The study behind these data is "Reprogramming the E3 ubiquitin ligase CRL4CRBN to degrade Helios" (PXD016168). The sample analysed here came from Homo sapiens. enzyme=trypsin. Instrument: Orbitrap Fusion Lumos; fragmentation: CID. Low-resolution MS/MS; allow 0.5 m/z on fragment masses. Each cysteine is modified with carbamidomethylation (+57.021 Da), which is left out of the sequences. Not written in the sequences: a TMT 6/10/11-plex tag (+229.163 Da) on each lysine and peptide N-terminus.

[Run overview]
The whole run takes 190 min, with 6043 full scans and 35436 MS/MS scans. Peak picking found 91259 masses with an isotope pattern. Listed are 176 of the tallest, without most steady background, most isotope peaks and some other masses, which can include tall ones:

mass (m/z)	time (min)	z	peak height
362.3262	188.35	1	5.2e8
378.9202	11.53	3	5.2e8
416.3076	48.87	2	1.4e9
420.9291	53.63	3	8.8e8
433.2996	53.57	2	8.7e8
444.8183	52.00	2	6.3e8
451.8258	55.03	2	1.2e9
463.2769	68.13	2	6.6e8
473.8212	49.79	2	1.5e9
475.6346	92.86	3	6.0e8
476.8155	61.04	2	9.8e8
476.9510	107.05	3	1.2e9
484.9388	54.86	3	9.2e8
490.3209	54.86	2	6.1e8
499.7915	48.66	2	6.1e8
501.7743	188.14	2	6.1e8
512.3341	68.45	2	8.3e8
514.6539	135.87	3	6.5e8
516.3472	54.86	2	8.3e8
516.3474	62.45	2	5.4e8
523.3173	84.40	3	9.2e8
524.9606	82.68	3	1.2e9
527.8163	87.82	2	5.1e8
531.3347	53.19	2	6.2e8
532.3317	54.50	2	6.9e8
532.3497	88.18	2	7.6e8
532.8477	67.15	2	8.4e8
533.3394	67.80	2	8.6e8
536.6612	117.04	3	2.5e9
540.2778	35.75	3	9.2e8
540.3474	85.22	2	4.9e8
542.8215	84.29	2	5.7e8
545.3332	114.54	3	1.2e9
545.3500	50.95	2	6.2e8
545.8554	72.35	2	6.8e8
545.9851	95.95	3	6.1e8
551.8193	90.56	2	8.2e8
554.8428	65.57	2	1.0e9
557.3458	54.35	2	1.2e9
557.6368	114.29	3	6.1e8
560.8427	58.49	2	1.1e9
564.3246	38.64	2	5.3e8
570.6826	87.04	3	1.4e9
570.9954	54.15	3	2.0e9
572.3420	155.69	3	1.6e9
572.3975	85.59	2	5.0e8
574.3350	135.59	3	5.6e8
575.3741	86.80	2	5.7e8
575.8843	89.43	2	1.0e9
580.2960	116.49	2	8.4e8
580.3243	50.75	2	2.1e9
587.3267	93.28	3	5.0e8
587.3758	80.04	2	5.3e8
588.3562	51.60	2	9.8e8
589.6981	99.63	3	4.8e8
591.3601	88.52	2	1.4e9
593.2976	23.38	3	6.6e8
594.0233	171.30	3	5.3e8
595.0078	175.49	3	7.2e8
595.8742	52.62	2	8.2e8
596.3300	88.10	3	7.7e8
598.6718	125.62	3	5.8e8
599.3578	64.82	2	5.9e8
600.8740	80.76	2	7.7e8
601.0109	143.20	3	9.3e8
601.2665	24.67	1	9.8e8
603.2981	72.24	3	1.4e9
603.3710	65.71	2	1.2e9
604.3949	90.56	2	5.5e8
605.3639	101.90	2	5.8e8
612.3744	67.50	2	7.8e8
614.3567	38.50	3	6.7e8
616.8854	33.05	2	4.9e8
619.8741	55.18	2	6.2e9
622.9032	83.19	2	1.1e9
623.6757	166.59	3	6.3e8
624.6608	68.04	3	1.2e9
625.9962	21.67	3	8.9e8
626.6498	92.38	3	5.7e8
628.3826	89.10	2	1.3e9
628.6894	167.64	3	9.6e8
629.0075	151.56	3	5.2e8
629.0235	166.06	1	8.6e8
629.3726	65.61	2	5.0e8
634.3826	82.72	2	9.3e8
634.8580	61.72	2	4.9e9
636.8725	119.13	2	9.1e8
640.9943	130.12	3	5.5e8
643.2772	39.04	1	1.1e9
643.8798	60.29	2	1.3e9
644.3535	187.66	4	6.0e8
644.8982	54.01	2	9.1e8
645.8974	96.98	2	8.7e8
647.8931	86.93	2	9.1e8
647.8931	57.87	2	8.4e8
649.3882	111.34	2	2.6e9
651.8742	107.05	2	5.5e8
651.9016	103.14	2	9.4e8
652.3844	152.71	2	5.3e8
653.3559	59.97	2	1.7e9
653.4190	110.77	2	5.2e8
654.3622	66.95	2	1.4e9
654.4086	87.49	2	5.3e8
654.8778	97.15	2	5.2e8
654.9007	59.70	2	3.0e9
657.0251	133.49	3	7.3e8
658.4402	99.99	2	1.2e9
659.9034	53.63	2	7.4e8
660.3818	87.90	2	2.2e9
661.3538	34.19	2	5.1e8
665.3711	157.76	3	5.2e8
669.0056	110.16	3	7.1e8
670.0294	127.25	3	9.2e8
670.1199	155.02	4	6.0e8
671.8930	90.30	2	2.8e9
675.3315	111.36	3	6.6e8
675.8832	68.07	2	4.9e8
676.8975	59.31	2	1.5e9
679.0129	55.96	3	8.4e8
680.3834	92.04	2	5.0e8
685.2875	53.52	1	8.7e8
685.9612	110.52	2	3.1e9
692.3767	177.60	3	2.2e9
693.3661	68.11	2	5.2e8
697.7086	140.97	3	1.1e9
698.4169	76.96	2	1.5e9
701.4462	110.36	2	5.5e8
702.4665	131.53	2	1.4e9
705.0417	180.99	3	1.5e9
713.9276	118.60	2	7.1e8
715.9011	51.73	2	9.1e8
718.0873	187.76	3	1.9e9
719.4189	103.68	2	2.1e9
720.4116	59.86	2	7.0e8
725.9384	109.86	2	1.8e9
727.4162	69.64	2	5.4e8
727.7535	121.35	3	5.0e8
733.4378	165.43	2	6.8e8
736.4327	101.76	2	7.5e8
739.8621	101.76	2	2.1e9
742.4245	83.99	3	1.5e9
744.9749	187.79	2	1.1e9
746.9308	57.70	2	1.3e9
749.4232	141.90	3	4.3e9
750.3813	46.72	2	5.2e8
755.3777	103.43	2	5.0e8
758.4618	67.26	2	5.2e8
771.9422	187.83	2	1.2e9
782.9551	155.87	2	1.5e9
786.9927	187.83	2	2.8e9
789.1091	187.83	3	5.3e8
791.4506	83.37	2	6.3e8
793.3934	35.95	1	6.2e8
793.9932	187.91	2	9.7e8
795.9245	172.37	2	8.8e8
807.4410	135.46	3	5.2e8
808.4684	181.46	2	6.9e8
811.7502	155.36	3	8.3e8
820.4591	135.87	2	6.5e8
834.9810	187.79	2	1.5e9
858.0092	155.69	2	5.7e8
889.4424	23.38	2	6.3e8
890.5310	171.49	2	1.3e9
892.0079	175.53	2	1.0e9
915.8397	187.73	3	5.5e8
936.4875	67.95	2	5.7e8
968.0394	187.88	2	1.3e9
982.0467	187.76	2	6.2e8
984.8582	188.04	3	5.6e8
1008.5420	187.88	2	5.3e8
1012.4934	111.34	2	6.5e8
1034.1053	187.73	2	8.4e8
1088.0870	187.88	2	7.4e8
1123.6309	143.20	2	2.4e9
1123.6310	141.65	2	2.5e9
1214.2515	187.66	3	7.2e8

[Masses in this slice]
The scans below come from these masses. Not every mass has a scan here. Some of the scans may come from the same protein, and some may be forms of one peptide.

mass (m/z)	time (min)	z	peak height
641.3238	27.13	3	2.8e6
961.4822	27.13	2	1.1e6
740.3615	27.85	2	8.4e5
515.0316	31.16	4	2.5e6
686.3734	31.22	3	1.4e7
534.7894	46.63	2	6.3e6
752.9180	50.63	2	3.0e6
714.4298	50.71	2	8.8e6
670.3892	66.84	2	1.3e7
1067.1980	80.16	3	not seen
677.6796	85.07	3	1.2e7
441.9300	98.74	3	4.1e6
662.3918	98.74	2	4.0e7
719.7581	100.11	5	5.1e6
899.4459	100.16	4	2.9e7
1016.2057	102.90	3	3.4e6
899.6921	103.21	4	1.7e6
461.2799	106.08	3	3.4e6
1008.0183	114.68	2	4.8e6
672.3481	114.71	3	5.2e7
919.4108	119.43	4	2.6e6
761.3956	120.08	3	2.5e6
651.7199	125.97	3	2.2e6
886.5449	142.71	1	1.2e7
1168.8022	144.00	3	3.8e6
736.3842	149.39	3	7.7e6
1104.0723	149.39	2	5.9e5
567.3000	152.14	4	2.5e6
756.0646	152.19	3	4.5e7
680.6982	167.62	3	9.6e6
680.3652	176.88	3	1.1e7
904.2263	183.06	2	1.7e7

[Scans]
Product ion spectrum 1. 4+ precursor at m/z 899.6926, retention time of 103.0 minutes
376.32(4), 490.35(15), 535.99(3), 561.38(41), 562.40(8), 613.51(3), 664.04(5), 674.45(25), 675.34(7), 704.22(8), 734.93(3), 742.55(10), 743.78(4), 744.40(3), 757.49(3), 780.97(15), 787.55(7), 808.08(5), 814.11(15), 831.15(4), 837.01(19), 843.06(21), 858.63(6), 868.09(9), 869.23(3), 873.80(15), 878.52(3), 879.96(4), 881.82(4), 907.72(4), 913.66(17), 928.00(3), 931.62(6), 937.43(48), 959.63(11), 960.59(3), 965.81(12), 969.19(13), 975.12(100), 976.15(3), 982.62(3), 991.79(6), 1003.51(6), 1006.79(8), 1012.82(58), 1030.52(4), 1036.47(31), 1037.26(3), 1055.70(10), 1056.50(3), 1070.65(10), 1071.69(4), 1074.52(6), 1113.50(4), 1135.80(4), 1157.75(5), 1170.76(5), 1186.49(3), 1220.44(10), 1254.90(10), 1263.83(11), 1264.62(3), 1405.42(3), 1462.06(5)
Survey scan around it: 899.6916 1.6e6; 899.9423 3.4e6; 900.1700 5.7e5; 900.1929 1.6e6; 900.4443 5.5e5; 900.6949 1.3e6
Possible sequences:
- TALLESDEHTCPTCHQN[+0.9840]DVSPDALIANK, 0.70
- TALLESDEHTCPTCHQ[+0.9840]NDVSPDALIANK, 0.20
What each peak is for the leading candidate: 975.12 is b24 3+; 1012.82 is b25 3+; 937.43 is b23 3+; 561.38 is y3; 1036.47 is b26 3+; 674.45 is y4; 843.06 is b13 2+ or b20 3+; 837.01 is y20 3+ or b20-H2O 3+; 913.66 is b22 3+; 814.11 is b19 3+; 490.35 is y2; 780.97 is b18 3+; 959.63 is b7; 1263.83 is b20 2+; 742.55 is b17 3+; 1220.44 is b19 2+; 1070.65 is y8; 1055.70 is y17 2+ or b16 2+; 1254.90 is y20 2+ or b20-H2O 2+; 562.40 is y3 iso1; 675.34 is y4 iso1; 787.55 is y5; 858.63 is y6; 664.04 is b10 2+; 1157.75 is y9; 1170.76 is b18 2+; 1071.69 is y8 iso1; 376.32 is y1; 1135.80 is y18 2+; 613.51 is b9 2+; 960.59 is b7 iso1; 757.49 is b5

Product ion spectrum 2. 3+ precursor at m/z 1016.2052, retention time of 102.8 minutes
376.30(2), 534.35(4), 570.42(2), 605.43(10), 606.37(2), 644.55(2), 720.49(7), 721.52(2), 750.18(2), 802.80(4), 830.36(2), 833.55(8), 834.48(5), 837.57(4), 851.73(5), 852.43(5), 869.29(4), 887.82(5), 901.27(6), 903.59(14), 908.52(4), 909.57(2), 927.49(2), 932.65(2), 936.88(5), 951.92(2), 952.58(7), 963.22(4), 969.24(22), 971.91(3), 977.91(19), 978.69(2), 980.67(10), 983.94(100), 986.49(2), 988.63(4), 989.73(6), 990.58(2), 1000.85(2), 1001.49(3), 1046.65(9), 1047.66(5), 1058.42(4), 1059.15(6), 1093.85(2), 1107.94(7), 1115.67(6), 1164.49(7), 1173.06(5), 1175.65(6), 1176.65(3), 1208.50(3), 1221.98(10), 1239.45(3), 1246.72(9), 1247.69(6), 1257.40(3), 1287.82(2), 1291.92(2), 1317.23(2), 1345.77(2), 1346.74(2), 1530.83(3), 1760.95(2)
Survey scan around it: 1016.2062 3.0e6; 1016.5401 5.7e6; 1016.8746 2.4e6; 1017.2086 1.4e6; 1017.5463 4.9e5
Possible sequences:
- SPRPTS[+79.9663]APAITQGQVAEGGVLDASAK, 0.35
- SPRPTSAPAIT[+79.9663]QGQVAEGGVLDASAK, 0.20
- SPRPT[+79.9663]SAPAITQGQVAEGGVLDASAK, 0.15
- S[+79.9663]PRPTSAPAITQGQVAEGGVLDASAK, 0.15
- other, 0.15
What each peak is for the leading candidate: 983.94 is parent-H3PO4 3+; 980.67 is b18-H3PO4 2+; 605.43 is y4; 1221.98 is b22 2+; 1046.65 is y9; 1246.72 is y11; 833.55 is y6; 720.49 is y5; 1175.65 is y10; 1247.69 is y11 iso1; 989.73 is y8; 834.48 is y6 iso1; 887.82 is b16-H3PO4 2+; 802.80 is b14-H3PO4 2+; 908.52 is b7-H3PO4; 534.35 is y3; 837.57 is b6-H3PO4; 1176.65 is y10 iso1; 1208.50 is b23-H3PO4 2+; 1257.40 is b23 2+; 1239.45 is y23 2+; 1530.83 is y14; 376.30 is y1; 1345.77 is y12; 990.58 is y8 iso1; 909.57 is b7-H3PO4 iso1; 570.42 is b3; 1346.74 is y12 iso1; 932.65 is y7; 606.37 is y4 iso1; 721.52 is y5 iso1

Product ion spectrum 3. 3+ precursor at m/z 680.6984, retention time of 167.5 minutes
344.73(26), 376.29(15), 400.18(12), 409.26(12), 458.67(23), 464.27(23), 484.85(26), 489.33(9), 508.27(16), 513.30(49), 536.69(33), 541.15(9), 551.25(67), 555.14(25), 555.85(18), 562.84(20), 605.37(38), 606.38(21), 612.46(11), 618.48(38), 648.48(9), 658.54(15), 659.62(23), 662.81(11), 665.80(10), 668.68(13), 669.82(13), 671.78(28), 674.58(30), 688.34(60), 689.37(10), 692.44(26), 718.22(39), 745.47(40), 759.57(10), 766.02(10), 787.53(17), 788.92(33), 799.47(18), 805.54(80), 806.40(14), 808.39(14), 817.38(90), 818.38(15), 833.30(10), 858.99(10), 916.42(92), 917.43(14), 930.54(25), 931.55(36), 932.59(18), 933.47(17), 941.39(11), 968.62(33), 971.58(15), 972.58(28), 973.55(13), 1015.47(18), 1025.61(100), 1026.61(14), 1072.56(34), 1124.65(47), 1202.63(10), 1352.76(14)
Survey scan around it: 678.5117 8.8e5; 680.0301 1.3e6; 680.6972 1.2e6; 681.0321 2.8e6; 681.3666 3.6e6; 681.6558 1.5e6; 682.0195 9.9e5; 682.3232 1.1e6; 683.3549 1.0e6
Possible sequences:
- VLYSLYGVVEHSGTMR, 0.99
What each peak is: 1025.61 is b7; 916.42 is y8; 817.38 is y7; 805.54 is b5; 551.25 is y5; 688.34 is y6; 1124.65 is b8; 745.47 is b11 2+; 718.22 is y13 2+; 605.37 is b3; 618.48 is y11 2+; 1072.56 is y10; 536.69 is y10 2+; 788.92 is b12 2+; 968.62 is b6; 692.44 is b4; 344.73 is y6 2+; 464.27 is y4; 458.67 is y8 2+; 562.84 is b8 2+; 1015.47 is y9; 787.53 is b5-H2O; 508.27 is y9 2+; 818.38 is y7 iso1; 1352.76 is b10; 1026.61 is b7 iso1; 806.40 is b5 iso1; 917.43 is y8 iso1; 409.26 is y7 2+; 612.46 is b9 2+; 858.99 is b14-H2O 2+; 689.37 is y6 iso1

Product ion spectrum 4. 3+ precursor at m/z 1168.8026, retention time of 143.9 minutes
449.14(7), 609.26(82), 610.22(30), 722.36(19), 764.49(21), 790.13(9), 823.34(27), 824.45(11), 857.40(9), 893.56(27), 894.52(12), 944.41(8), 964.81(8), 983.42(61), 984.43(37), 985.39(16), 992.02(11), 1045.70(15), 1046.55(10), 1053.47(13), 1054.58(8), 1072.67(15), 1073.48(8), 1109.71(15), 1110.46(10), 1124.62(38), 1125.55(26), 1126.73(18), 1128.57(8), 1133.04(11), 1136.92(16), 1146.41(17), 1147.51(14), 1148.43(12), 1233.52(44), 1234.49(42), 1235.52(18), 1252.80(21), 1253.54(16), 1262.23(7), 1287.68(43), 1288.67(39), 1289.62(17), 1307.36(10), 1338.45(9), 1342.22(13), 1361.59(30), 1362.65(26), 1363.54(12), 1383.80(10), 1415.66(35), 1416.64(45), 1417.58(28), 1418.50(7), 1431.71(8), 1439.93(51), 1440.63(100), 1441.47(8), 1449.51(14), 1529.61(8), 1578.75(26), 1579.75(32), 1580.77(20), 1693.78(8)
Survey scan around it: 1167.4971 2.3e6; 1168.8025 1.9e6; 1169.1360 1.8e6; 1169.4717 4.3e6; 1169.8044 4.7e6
Possible sequences:
- NCFLECAYQYDDDGYQSYCTICCGGR, 0.99
What each peak is: 609.26 is y5; 983.42 is y8; 1439.93 is b21-H2O 2+; 1233.52 is y10; 1287.68 is b8; 1234.49 is y10 iso1; 1288.67 is b8 iso1; 1124.62 is b7; 984.43 is y8 iso1; 1415.66 is b9; 1361.59 is y11; 610.22 is y5 iso1; 893.56 is b5; 823.34 is y7; 1362.65 is y11 iso1; 1125.55 is b7 iso1; 1578.75 is b10; 764.49 is b4; 722.36 is y6; 1146.41 is y9; 1136.92 is b16 2+; 1072.67 is b15 2+; 1109.71 is y18 2+; 1045.70 is y17 2+; 1147.51 is y9 iso1; 1053.47 is b6; 894.52 is b5 iso1; 824.45 is y7 iso1; 1054.58 is b6 iso1; 1693.78 is b11; 449.14 is y4

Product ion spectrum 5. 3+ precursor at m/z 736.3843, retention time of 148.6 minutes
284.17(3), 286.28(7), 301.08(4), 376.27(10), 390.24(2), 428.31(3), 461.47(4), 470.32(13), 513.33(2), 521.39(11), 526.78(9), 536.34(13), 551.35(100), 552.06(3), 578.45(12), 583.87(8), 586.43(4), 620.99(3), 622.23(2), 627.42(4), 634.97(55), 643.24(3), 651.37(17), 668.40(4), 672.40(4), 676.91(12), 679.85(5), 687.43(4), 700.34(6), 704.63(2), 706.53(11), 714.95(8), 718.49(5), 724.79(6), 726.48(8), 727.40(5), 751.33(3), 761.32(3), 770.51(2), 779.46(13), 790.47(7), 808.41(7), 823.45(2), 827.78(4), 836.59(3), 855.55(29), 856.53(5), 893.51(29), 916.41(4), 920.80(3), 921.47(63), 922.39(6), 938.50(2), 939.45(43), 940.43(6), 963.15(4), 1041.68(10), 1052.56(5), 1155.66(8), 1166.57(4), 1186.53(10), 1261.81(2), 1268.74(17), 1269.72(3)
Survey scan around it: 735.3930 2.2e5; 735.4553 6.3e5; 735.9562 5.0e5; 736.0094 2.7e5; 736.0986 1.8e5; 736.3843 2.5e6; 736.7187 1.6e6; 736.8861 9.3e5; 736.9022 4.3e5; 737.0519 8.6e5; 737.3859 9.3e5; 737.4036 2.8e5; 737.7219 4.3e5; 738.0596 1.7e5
Possible sequences:
- ALVNVEWNICQDCK, 0.99
What each peak is: 921.47 is y5-H2O; 634.97 is b9 2+; 939.45 is y5; 855.55 is b6; 1268.74 is b9; 651.37 is y3; 536.34 is y2; 470.32 is y5 2+; 779.46 is y4; 676.91 is y8 2+; 578.45 is b8 2+; 521.39 is b7 2+; 376.27 is y1; 1041.68 is b7; 526.78 is y6 2+; 1155.66 is b8; 714.95 is b10 2+; 726.48 is b5; 583.87 is y7 2+; 940.43 is y5 iso1; 1052.56 is y6; 856.53 is b6 iso1; 627.42 is b4; 1166.57 is y7; 836.59 is b12 2+; 1269.72 is b9 iso1; 513.33 is b3; 390.24 is y4 2+

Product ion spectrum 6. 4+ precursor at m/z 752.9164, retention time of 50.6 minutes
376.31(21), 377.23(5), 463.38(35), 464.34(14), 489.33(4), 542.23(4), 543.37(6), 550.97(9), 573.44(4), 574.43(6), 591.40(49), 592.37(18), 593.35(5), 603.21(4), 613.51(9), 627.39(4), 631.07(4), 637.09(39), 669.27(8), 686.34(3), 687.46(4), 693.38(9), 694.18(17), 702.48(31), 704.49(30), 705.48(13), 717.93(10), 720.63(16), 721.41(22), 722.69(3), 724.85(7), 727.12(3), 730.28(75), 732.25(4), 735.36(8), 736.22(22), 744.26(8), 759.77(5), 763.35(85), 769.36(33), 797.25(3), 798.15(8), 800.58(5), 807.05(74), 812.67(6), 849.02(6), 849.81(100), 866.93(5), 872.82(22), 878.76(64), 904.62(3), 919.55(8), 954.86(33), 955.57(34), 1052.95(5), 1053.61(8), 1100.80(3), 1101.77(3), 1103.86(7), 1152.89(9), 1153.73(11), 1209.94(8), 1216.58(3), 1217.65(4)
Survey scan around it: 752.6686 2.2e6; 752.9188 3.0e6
Possible sequences:
- IPQNPSPHTHQQQN[+0.9840]APVTVIQSK, 0.35
- IPQN[+0.9840]PSPHTHQQQNAPVTVIQSK, 0.20
- IPQNPSPHTHQQQ[+0.9840]NAPVTVIQSK, 0.10
- IPQNPSPHTHQ[+0.9840]QQNAPVTVIQSK, 0.10
- other, 0.25
What each peak is for the leading candidate: 849.81 is b21 3+; 807.05 is b20 3+; 878.76 is b22 3+; 591.40 is y3; 637.09 is y15 3+ or b15 3+; 463.38 is y2; 769.36 is b19 3+; 954.86 is b15 2+ or y15 2+; 702.48 is b17 3+; 704.49 is y4; 736.22 is b18 3+; 376.31 is y1; 592.37 is y3 iso1; 464.34 is y2 iso1; 705.48 is y4 iso1; 613.51 is b14 3+; 550.97 is b8 2+ or y8 2+; 1152.89 is b19 2+; 1209.94 is b20 2+; 919.55 is b14 2+; 798.15 is b12 2+; 1103.86 is b18 2+; 574.43 is y3-NH3; 377.23 is y1 iso1; 687.46 is y4-NH3; 573.44 is y3-H2O

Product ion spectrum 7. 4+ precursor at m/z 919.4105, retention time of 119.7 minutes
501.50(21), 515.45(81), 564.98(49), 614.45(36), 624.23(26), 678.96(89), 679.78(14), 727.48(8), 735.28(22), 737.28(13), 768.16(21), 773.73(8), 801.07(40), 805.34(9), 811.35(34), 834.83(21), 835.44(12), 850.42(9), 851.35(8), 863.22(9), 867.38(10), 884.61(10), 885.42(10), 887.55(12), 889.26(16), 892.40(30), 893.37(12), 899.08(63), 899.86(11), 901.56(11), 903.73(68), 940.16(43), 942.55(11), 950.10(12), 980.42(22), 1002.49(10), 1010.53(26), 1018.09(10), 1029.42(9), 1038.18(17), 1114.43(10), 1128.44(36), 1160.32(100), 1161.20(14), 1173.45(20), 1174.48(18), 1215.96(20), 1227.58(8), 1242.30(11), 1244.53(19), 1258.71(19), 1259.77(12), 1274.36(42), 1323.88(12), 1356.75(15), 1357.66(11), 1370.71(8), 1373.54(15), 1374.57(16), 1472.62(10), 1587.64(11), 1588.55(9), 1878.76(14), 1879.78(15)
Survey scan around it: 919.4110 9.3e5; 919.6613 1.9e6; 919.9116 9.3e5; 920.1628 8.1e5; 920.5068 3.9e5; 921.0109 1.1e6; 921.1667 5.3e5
Possible sequences:
- DCNCLHVVEPM[+15.9949]PVPGHDVEAYCLLCECR, 0.99
What each peak is: 1160.32 is y19 2+; 678.96 is b9 2+; 515.45 is b6 2+; 899.08 is b13 2+; 564.98 is b7 2+; 940.16 is y15 2+; 1274.36 is y21 2+; 801.07 is b11 2+; 614.45 is b8 2+; 1128.44 is b7; 811.35 is b19 3+; 892.40 is b5; 1010.53 is y7; 624.23 is y4; 735.28 is b17 3+ or y18-H2O 3+; 980.42 is y16-H2O 2+ or b23 3+; 834.83 is b20 3+; 1173.45 is y8; 1244.53 is y9; 1174.48 is y8 iso1; 1038.18 is y17 2+; 889.26 is b21 3+; 1374.57 is y10 iso1; 1356.75 is b9; 1879.78 is y15 iso1; 1373.54 is y10; 1878.76 is y15; 737.28 is y5; 1323.88 is y22 2+; 893.37 is b5 iso1; 942.55 is b22 3+; 1357.66 is b9 iso1; 1587.64 is y12; 1018.09 is b24 3+; 1114.43 is b26 3+; 1472.62 is y11; 850.42 is y6; 1588.55 is y12 iso1; 1029.42 is b6; 727.48 is b10 2+; 773.73 is y19 3+; 1227.58 is b8

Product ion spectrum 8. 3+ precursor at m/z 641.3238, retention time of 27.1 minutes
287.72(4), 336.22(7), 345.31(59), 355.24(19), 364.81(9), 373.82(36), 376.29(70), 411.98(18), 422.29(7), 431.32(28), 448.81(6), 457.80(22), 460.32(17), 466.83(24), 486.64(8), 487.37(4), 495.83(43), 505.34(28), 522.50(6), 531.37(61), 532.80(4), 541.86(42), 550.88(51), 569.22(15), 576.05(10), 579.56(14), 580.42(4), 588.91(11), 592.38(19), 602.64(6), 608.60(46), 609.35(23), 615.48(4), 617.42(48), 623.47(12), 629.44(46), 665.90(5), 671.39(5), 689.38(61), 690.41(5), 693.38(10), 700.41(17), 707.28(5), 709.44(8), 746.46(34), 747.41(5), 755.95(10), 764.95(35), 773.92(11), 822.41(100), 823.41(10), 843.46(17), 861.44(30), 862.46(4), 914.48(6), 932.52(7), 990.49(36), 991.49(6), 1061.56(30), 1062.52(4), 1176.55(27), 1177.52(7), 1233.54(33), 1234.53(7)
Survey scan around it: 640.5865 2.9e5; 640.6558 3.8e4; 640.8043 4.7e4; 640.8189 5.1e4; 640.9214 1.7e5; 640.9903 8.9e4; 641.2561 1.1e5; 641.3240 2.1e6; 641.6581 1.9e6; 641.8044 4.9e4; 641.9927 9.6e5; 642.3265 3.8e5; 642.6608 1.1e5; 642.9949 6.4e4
Possible sequences:
- EGYNEPAADGPSEK, 0.99
What each peak is: 822.41 is b5; 376.29 is y1; 531.37 is b8 2+; 689.38 is y4; 345.31 is y4 2+; 550.88 is y9 2+; 617.42 is b10 2+; 495.83 is b7 2+; 373.82 is y5 2+; 990.49 is b7; 764.95 is b13-H2O 2+; 746.46 is y5; 1233.54 is b10; 1061.56 is b8; 861.44 is y6; 431.32 is y6 2+; 505.34 is y2; 1176.55 is b9; 466.83 is y7 2+; 457.80 is y7-H2O 2+; 592.38 is y3; 843.46 is y6-H2O; 700.41 is b12-H2O 2+; 460.32 is b6 2+; 588.91 is b9 2+; 823.41 is b5 iso1; 693.38 is b4; 709.44 is b12 2+; 932.52 is y7; 1234.53 is b10 iso1; 1177.52 is b9 iso1; 522.50 is b8-H2O 2+; 914.48 is y7-H2O; 991.49 is b7 iso1; 747.41 is y5 iso1; 690.41 is y4 iso1; 671.39 is y4-H2O; 665.90 is b11 2+; 615.48 is y10 2+; 862.46 is y6 iso1; 1062.52 is b8 iso1; 487.37 is y2-H2O

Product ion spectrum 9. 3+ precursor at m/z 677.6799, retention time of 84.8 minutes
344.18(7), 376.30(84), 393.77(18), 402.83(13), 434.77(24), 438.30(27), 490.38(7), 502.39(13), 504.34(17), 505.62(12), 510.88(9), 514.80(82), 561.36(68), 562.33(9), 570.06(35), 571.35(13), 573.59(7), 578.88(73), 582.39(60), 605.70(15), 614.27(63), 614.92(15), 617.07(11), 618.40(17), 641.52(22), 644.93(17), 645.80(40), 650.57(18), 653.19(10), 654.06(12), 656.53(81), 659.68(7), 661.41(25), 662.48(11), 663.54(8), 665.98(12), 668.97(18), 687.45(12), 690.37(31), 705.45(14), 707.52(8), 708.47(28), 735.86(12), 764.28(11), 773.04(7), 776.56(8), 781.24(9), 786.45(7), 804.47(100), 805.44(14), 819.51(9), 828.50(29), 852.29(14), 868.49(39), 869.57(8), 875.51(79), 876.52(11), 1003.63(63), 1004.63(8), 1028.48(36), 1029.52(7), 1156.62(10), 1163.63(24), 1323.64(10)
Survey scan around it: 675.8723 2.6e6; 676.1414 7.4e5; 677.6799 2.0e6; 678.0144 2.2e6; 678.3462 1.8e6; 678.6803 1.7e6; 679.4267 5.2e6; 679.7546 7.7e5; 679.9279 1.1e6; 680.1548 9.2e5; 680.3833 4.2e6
Possible sequences:
- LFQSVAQCCM[+15.9949]GQK, 0.99
What each peak is: 804.47 is b5; 376.30 is y1; 514.80 is y6 2+; 875.51 is b6; 578.88 is y7 2+; 561.36 is y3; 1003.63 is b7; 614.27 is y8 2+; 582.39 is b8 2+; 868.49 is y5; 1028.48 is y6; 690.37 is y4-H2O; 828.50 is b12 2+; 708.47 is y4; 438.30 is b6 2+; 434.77 is y5 2+; 1163.63 is b8; 504.34 is y2; 618.40 is b3; 705.45 is b4; 805.44 is b5 iso1; 502.39 is b7 2+; 735.86 is b10 2+; 687.45 is b4-H2O; 764.28 is b11 2+; 876.52 is b6 iso1; 1323.64 is b9; 1156.62 is y7; 562.33 is y3 iso1; 819.51 is b12-H2O 2+; 1004.63 is b7 iso1; 707.52 is y10 2+; 776.56 is a5; 869.57 is y5 iso1; 573.59 is b8-H2O 2+; 786.45 is b5-H2O; 490.38 is b2; 1029.52 is y6 iso1

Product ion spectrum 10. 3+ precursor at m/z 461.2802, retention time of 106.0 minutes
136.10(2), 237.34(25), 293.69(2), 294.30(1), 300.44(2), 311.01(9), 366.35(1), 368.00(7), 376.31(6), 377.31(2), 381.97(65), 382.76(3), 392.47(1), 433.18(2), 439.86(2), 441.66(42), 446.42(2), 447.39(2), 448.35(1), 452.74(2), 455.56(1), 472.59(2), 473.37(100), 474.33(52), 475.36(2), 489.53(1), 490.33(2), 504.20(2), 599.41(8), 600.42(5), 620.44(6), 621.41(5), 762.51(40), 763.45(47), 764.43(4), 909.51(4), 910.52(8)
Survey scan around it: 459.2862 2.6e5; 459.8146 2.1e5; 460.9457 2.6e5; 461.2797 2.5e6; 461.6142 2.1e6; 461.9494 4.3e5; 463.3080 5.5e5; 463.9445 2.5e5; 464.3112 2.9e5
Possible sequences:
- LQQYFPK, 0.98
What each peak is: 473.37 is y2; 381.97 is b4 2+; 762.51 is b4; 237.34 is y2 2+; 311.01 is y3 2+; 599.41 is b3; 376.31 is y1; 620.44 is y3; 909.51 is b5; 377.31 is y1 iso1; 136.10 is Y immonium

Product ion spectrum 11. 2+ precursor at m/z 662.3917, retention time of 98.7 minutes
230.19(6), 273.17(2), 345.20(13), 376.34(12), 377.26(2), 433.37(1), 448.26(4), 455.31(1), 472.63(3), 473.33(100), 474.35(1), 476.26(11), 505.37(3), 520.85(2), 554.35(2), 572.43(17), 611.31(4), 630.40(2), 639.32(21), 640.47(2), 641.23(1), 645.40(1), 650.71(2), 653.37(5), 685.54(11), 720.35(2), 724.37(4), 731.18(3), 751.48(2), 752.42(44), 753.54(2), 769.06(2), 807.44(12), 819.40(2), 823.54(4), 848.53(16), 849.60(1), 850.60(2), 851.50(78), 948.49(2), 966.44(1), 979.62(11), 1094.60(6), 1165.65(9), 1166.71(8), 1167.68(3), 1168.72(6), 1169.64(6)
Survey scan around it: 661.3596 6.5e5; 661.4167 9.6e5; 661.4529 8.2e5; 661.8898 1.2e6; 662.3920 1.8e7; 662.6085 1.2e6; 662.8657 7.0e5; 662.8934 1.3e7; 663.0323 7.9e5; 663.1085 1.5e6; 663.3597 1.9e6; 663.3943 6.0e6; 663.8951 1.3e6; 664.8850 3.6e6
Possible sequences:
- DMYLVPK, 0.99
What each peak is: 473.33 is y2; 851.50 is b5; 752.42 is b4; 639.32 is b3; 572.43 is y3; 848.53 is y5; 345.20 is b1; 376.34 is y1; 685.54 is y4; 476.26 is b2; 979.62 is y6; 653.37 is parent-H2O 2+; 823.54 is a5; 724.37 is a4; 611.31 is a3; 448.26 is a2; 948.49 is b6; 753.54 is b4 iso1; 640.47 is b3 iso1; 377.26 is y1 iso1; 474.35 is y2 iso1; 849.60 is y5 iso1

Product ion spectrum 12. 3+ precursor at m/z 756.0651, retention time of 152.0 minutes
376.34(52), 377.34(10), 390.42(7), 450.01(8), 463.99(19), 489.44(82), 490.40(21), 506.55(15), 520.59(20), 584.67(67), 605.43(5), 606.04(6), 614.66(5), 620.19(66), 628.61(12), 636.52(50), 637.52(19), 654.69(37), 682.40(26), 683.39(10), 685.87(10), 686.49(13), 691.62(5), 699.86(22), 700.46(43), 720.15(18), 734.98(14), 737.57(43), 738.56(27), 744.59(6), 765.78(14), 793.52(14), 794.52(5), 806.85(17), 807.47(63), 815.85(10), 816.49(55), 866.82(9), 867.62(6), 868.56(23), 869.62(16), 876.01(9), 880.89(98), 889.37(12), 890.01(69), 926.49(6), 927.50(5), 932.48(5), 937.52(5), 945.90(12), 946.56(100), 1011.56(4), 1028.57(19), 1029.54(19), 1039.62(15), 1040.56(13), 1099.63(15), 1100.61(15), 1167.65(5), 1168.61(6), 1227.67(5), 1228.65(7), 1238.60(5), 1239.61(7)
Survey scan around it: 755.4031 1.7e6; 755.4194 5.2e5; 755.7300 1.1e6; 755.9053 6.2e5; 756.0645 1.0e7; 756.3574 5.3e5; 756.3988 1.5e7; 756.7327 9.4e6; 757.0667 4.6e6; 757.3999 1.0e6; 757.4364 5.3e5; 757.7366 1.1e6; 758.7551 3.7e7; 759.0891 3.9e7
Possible sequences:
- EHGEPFIQACMTFLK, 0.99
What each peak is: 489.44 is y2; 584.67 is b8 2+; 620.19 is b9 2+; 376.34 is y1; 636.52 is y3; 737.57 is y4; 738.56 is y4 iso1; 682.40 is b4; 868.56 is y5; 699.86 is b10 2+; 490.40 is y2 iso1; 520.59 is b7 2+; 463.99 is b6 2+; 637.52 is y3 iso1; 1028.57 is y6; 869.62 is y5 iso1; 1099.63 is y7; 1039.62 is b7; 765.78 is b11 2+; 889.37 is b13 2+; 815.85 is b12 2+; 683.39 is b4 iso1; 377.34 is y1 iso1; 390.42 is b5 2+; 926.49 is b6; 744.59 is y10 2+; 1227.67 is y8; 1167.65 is b8; 1238.60 is b9; 605.43 is y8-H2O 2+; 614.66 is y8 2+; 1011.56 is y6-NH3

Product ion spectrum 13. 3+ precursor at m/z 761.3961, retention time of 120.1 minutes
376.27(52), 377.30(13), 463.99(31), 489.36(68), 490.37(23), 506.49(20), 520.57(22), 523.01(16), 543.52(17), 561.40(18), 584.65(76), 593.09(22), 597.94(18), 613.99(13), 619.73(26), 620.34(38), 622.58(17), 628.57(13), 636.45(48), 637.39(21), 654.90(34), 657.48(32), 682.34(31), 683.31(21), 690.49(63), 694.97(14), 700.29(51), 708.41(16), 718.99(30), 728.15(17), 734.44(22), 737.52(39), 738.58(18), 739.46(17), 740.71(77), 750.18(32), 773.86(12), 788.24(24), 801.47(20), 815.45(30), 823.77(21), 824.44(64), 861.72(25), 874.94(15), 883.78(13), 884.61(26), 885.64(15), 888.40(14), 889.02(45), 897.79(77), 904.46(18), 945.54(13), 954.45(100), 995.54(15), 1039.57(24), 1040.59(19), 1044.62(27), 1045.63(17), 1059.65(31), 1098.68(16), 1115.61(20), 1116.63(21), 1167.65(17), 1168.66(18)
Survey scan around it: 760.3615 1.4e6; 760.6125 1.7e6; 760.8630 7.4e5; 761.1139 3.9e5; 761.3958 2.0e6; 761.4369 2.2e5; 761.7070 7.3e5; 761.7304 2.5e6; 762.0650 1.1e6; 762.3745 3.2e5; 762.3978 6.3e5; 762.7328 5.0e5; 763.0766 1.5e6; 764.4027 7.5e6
Compared with scan 12, the neutral mass is about 15.99 Da heavier. Recurring here: scan 12's b7 2+, b8, b8 2+, b10 2+, y1, y2, y3 and y4. Shifted by that mass, divided by the ion's charge: that scan's b13 2+ to 897.79, y5 to 884.61, y6 to 1044.62, y7 to 1115.61, y8 2+ to 622.58.
Possible sequences:
- EHGEPFIQACM[+15.9949]TFLK, 0.99
What each peak is: 954.45 is b14 2+; 897.79 is b13 2+; 584.65 is b8 2+; 489.36 is y2; 376.27 is y1; 700.29 is b10 2+; 636.45 is y3; 737.52 is y4; 682.34 is b4; 463.99 is b6 2+; 1044.62 is y6; 884.61 is y5; 1039.57 is b7; 490.37 is y2 iso1; 520.57 is b7 2+; 637.39 is y3 iso1; 1115.61 is y7; 1040.59 is b7 iso1; 738.58 is y4 iso1; 1167.65 is b8; 622.58 is y8 2+; 1045.63 is y6 iso1; 523.01 is y6 2+; 885.64 is y5 iso1; 888.40 is b13-H2O 2+; 377.30 is y1 iso1

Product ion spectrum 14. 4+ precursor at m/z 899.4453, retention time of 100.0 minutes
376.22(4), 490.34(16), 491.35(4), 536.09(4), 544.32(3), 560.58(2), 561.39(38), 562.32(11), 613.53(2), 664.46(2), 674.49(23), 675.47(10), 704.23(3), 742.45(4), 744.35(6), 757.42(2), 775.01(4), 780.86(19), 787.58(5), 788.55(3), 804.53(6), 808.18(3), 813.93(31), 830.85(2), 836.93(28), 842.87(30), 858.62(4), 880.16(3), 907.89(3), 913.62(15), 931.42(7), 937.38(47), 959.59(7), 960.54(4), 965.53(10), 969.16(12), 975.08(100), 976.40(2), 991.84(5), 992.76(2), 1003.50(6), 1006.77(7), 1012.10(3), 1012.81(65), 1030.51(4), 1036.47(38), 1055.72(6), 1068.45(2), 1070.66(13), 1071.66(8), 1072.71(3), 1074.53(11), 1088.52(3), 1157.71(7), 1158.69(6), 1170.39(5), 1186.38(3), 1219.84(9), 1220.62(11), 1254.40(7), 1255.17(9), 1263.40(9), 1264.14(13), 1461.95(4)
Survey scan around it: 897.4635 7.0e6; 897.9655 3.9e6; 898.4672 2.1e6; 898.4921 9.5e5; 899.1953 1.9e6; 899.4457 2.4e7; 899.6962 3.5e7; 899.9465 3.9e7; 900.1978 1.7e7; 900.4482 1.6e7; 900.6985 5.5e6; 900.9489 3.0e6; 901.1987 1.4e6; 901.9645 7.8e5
Possible sequences:
- TALLESDEHTCPTCHQNDVSPDALIANK, 0.99
What each peak is: 561.39 is y3; 842.87 is b13 2+ or b20 3+; 674.49 is y4; 490.34 is y2; 1070.66 is y8; 562.32 is y3 iso1; 675.47 is y4 iso1; 1219.84 is b19 2+; 1263.40 is b20 2+; 1071.66 is y8 iso1; 959.59 is b7; 1157.71 is y9; 1158.69 is y9 iso1; 787.58 is y5; 858.62 is y6; 376.22 is y1; 491.35 is y2 iso1; 960.54 is b7 iso1; 1088.52 is b8; 544.32 is y3-NH3; 788.55 is y5 iso1; 757.42 is b5; 613.53 is b9 2+

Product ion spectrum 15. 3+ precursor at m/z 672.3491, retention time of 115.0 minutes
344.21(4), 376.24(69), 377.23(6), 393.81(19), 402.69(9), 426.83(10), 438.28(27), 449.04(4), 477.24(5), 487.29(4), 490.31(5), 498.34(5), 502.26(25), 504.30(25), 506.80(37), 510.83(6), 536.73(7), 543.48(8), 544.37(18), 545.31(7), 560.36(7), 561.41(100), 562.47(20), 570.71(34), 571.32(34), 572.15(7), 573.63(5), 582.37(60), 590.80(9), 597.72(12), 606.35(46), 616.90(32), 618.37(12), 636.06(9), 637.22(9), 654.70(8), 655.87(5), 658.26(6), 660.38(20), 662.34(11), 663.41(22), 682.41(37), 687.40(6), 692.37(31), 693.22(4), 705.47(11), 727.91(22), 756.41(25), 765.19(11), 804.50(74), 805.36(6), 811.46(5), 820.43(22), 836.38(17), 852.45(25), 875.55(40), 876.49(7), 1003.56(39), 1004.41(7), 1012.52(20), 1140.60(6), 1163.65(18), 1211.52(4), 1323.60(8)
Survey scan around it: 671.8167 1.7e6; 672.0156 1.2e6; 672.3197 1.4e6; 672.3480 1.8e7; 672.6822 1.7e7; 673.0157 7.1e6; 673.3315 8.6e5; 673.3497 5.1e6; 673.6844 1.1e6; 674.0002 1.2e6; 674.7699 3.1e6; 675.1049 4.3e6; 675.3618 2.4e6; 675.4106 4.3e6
Relative to scan 9, the neutral mass is about 15.99 Da lighter. Shared peaks include scan 9's b7, b7 2+, b8, b8 2+, b9, y1, y2 and y3. Moved by the same mass, divided by the ion's charge: scan 9's b10 2+ to 727.91, b11 2+ to 756.41, b12 2+ to 820.43, y4 to 692.37, y5 to 852.45.
Possible sequences:
- LFQSVAQCCMGQK, 0.99
What each peak is: 561.41 is y3; 804.50 is b5; 376.24 is y1; 582.37 is b8 2+; 606.35 is y8 2+; 875.55 is b6; 1003.56 is b7; 506.80 is y6 2+; 570.71 is y7 2+; 692.37 is y4; 438.28 is b6 2+; 756.41 is b11 2+; 502.26 is b7 2+; 852.45 is y5; 504.30 is y2; 820.43 is b12 2+; 727.91 is b10 2+; 1012.52 is y6; 562.47 is y3 iso1; 1163.65 is b8; 544.37 is y3-NH3; 618.37 is b3; 705.47 is b4; 662.34 is b9 2+; 426.83 is y5 2+; 1323.60 is b9; 1004.41 is b7 iso1; 876.49 is b6 iso1; 545.31 is y3-NH3 iso1; 1140.60 is y7; 805.36 is b5 iso1; 687.40 is b4-H2O; 377.23 is y1 iso1; 490.31 is b2; 811.46 is b12-H2O 2+; 487.29 is y2-NH3; 1211.52 is y8; 693.22 is y4 iso1

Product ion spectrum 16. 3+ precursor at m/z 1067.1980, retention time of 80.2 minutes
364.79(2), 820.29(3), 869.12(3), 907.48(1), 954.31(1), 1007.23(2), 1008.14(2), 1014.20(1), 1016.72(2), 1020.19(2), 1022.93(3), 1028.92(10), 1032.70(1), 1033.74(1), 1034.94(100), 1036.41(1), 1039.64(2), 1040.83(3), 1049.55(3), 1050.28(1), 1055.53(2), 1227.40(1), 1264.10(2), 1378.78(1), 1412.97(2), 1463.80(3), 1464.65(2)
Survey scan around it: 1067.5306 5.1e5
Possible sequences:
- VTGTEGSSSTLVDYTSTSSTGGS[+79.9663]PVRK, 0.25
- VTGTEGSSSTLVDYTSTSS[+79.9663]TGGSPVRK, 0.10
- VTGTEGSSSTLVDYTSTS[+79.9663]STGGSPVRK, 0.10
- VTGTEGSSSTLVDYTS[+79.9663]TSSTGGSPVRK, 0.05
- other, 0.50
What each peak is for the leading candidate: 1034.94 is parent-H3PO4 3+; 1463.80 is b13; 820.29 is y14-H3PO4 2+; 869.12 is y14 2+; 1464.65 is b13 iso1; 364.79 is y4 2+; 1412.97 is b26 2+

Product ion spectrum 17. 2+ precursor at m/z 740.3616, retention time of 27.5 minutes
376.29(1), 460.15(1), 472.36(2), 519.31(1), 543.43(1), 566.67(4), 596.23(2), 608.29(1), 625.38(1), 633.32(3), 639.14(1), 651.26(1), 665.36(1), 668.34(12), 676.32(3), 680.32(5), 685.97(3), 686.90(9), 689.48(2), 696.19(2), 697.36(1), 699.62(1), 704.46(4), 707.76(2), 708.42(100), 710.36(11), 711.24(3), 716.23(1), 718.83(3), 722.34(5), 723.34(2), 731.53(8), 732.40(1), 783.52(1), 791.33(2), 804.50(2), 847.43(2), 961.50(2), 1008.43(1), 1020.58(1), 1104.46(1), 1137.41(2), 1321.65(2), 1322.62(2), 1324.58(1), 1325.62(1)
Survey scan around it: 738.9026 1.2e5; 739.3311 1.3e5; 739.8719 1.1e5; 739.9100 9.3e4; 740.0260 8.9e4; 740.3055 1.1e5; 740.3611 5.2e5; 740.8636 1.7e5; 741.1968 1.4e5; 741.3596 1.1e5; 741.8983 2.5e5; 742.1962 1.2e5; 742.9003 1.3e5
Possible sequences:
- IEVM[+15.9949]ENPSCR, 0.90
What each peak is: 731.53 is parent-H2O 2+; 633.32 is y5; 847.43 is b5

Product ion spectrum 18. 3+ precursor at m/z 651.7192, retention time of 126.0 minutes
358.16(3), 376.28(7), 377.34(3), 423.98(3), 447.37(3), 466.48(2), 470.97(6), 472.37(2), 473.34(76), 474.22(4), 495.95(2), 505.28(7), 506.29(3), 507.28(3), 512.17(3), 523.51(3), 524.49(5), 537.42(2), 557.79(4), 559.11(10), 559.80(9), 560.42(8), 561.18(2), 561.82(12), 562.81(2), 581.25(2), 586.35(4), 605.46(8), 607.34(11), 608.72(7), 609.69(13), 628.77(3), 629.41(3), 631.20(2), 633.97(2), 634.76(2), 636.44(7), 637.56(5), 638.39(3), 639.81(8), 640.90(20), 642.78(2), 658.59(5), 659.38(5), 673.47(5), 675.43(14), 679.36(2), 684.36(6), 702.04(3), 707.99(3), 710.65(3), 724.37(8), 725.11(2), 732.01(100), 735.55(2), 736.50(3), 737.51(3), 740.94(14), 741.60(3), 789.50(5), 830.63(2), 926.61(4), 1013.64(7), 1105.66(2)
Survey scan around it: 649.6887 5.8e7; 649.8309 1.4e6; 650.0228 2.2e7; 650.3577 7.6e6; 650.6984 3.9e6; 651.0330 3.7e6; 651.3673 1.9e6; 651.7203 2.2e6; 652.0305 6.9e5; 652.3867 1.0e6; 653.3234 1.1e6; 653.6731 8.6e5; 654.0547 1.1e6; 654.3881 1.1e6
Possible sequences:
- QPGVDSLSPVASLPK, 0.99
What each peak is: 732.01 is b13-H2O 2+; 473.34 is y2; 640.90 is b11 2+; 675.43 is b12-H2O 2+; 740.94 is b13 2+ or y13-H2O 2+; 561.82 is y9-H2O 2+; 605.46 is b10 2+ or y10-H2O 2+; 1013.64 is b8; 376.28 is y1; 470.97 is y7 2+; 673.47 is y4; 926.61 is b7; 586.35 is y3; 474.22 is y2 iso1; 358.16 is b1; 512.17 is b3

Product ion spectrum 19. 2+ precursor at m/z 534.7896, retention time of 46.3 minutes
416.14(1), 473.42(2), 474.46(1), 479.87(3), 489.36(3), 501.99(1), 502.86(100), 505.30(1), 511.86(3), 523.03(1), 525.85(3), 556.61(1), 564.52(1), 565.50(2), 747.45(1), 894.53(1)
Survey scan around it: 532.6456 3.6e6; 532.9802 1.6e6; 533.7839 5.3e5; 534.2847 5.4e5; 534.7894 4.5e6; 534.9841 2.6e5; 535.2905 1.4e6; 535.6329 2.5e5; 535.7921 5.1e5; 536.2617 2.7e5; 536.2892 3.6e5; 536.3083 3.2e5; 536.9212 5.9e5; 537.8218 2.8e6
Possible sequences:
- LMSGEFR, 0.60
- other, 0.40
What each peak is: 525.85 is parent-H2O 2+; 894.53 is b6; 747.45 is b5

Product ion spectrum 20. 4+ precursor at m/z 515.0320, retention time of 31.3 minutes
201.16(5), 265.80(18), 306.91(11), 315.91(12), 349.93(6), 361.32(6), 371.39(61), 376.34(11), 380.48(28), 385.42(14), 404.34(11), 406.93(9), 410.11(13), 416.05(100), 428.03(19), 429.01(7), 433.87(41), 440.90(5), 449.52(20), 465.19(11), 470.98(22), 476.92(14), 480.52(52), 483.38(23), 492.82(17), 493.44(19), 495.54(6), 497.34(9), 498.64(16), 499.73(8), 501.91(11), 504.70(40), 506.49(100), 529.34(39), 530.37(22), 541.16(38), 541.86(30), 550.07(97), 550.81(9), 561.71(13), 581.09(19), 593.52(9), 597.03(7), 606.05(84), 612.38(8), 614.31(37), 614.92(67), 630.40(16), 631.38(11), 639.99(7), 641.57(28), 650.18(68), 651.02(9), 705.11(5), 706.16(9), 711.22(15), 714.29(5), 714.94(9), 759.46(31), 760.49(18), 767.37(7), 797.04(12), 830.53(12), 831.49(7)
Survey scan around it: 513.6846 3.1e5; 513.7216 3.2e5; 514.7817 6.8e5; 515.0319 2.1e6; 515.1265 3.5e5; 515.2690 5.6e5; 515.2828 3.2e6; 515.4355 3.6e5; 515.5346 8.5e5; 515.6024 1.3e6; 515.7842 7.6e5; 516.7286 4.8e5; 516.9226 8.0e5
Possible sequences:
- SLVTEAENSQHQQK, 0.99
What each peak is: 550.07 is y7 2+; 650.18 is y9 2+; 480.52 is b7 2+; 433.87 is y9 3+; 529.34 is b3; 614.31 is y8 2+ or y3-H2O; 759.46 is b5; 449.52 is y5 2+; 581.09 is b9 2+ or y13 3+; 760.49 is b5 iso1; 492.82 is y6 2+; 630.40 is b4; 385.42 is y4 2+; 410.11 is y8 3+; 830.53 is b6; 376.34 is y1; 612.38 is b4-H2O; 831.49 is b6 iso1; 714.29 is y10 2+

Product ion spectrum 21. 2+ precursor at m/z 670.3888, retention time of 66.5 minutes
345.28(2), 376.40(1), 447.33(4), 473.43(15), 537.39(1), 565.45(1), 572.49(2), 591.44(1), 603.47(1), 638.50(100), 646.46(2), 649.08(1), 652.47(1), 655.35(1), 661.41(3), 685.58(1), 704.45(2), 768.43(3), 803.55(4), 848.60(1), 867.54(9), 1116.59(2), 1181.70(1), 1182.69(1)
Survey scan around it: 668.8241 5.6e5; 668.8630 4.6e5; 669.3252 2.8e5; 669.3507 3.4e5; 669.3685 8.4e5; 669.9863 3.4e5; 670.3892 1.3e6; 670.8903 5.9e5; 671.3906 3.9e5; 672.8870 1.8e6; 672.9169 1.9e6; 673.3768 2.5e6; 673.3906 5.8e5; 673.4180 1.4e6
Relative to scan 11, this peptide measures about 15.99 Da heavier. Recurring here: scan 11's b1, y1, y2 and y3. Shifted by that mass: scan 11's b3 to 655.35, b4 to 768.43, b5 to 867.54.
Possible sequences:
- DM[+15.9949]YLVPK, 0.99
What each peak is: 473.43 is y2; 867.54 is b5; 768.43 is b4; 661.41 is parent-H2O 2+; 572.49 is y3; 345.28 is b1; 376.40 is y1; 655.35 is b3

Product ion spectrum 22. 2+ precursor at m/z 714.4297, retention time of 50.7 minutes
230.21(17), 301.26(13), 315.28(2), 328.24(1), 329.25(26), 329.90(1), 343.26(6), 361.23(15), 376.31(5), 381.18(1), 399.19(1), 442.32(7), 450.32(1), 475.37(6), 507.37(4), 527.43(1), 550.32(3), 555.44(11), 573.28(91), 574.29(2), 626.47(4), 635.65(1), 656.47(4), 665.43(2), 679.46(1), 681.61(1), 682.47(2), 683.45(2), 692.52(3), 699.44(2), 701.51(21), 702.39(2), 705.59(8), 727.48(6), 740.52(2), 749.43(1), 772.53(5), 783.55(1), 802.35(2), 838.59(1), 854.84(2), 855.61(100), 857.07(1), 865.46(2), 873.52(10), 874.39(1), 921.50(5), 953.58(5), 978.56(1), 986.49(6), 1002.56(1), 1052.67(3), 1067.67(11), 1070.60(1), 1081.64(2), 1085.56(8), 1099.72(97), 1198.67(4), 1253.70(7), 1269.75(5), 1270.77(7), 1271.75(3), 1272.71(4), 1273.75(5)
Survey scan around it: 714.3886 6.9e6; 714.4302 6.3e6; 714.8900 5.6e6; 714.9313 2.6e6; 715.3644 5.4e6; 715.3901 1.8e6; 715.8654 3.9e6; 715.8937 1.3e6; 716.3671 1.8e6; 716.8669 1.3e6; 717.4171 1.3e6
Possible sequences:
- VPETAPEVK, 0.99
What each peak is: 855.61 is y6-H2O; 1099.72 is y8; 329.25 is b1; 701.51 is y4; 301.26 is a1; 555.44 is b3; 873.52 is y6; 705.59 is parent-H2O 2+; 475.37 is y2; 727.48 is b5; 953.58 is b7; 376.31 is y1; 772.53 is y5; 656.47 is b4; 1052.67 is b8; 550.32 is y8 2+; 702.39 is y4 iso1; 874.39 is y6 iso1

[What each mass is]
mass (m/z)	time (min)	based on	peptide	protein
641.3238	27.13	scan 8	EGYNEPAADGPSEK	UBR3
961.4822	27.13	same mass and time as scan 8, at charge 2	EGYNEPAADGPSEK	UBR3
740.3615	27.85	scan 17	IEVM[+15.9949]ENPSCR	ARID2
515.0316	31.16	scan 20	SLVTEAENSQHQQK	EPB41
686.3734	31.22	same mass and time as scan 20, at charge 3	SLVTEAENSQHQQK	EPB41
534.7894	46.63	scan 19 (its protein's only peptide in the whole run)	LMSGEFR (uncertain)	MAP3K4, if the peptide is right (rests on one peptide)
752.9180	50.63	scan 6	IPQNPSPHTHQQQN[+0.9840]APVTVIQSK (only a guess)	ARID2, if the peptide is right
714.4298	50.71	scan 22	VPETAPEVK	UBR3
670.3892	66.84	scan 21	DM[+15.9949]YLVPK	POLR3C
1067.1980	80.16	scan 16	VTGTEGSSSTLVDYTSTSSTGGS[+79.9663]PVRK (only a guess)	RBBP6, if the peptide is right
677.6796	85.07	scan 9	LFQSVAQCCM[+15.9949]GQK	CNOT1
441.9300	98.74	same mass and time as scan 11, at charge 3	DMYLVPK	POLR3C
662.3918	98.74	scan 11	DMYLVPK	POLR3C
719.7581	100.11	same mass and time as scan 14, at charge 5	TALLESDEHTCPTCHQNDVSPDALIANK	RBBP6
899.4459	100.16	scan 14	TALLESDEHTCPTCHQNDVSPDALIANK	RBBP6
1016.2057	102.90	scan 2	SPRPTS[+79.9663]APAITQGQVAEGGVLDASAK (site uncertain)	EPB41
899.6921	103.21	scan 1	TALLESDEHTCPTCHQN[+0.9840]DVSPDALIANK (site uncertain)	RBBP6
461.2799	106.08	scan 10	LQQYFPK	USP48
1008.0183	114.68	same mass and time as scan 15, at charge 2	LFQSVAQCCMGQK	CNOT1
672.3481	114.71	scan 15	LFQSVAQCCMGQK	CNOT1
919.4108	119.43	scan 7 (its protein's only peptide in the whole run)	DCNCLHVVEPM[+15.9949]PVPGHDVEAYCLLCECR	TMEM9 (rests on one peptide)
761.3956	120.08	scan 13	EHGEPFIQACM[+15.9949]TFLK	CNOT1
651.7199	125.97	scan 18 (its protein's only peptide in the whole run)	QPGVDSLSPVASLPK	ZMYM2 (rests on one peptide)
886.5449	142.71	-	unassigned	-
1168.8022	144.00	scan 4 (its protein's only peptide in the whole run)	NCFLECAYQYDDDGYQSYCTICCGGR	DNMT3A (rests on one peptide)
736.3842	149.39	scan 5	ALVNVEWNICQDCK	USP16
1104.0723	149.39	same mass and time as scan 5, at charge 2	ALVNVEWNICQDCK	USP16
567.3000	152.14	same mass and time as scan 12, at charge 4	EHGEPFIQACMTFLK	CNOT1
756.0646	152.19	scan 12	EHGEPFIQACMTFLK	CNOT1
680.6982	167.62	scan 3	VLYSLYGVVEHSGTMR	USP16
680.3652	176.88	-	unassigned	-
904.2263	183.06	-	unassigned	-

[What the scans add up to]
- Scans 2 and 20: 2 peptides of Protein 4.1 (EPB41, P11171). These scans cover residues 6-19 and 555-580 of its 864 residues.
- Scans 3 and 5: 2 peptides of Ubiquitin carboxyl-terminal hydrolase 16 (USP16, Q9Y5T5). These scans cover residues 39-52 and 740-755 of its 823 residues.
- Scans 8 and 22: 2 peptides of E3 ubiquitin-protein ligase UBR3 (UBR3, Q6ZT12). These scans cover residues 223-236 and 1004-1012 of its 1888 residues.
- Scans 9, 12, 13 and 15: 2 peptides of CCR4-NOT transcription complex subunit 1 (CNOT1, A5YKK6). These scans cover residues 607-621 and 2352-2364 of its 2376 residues.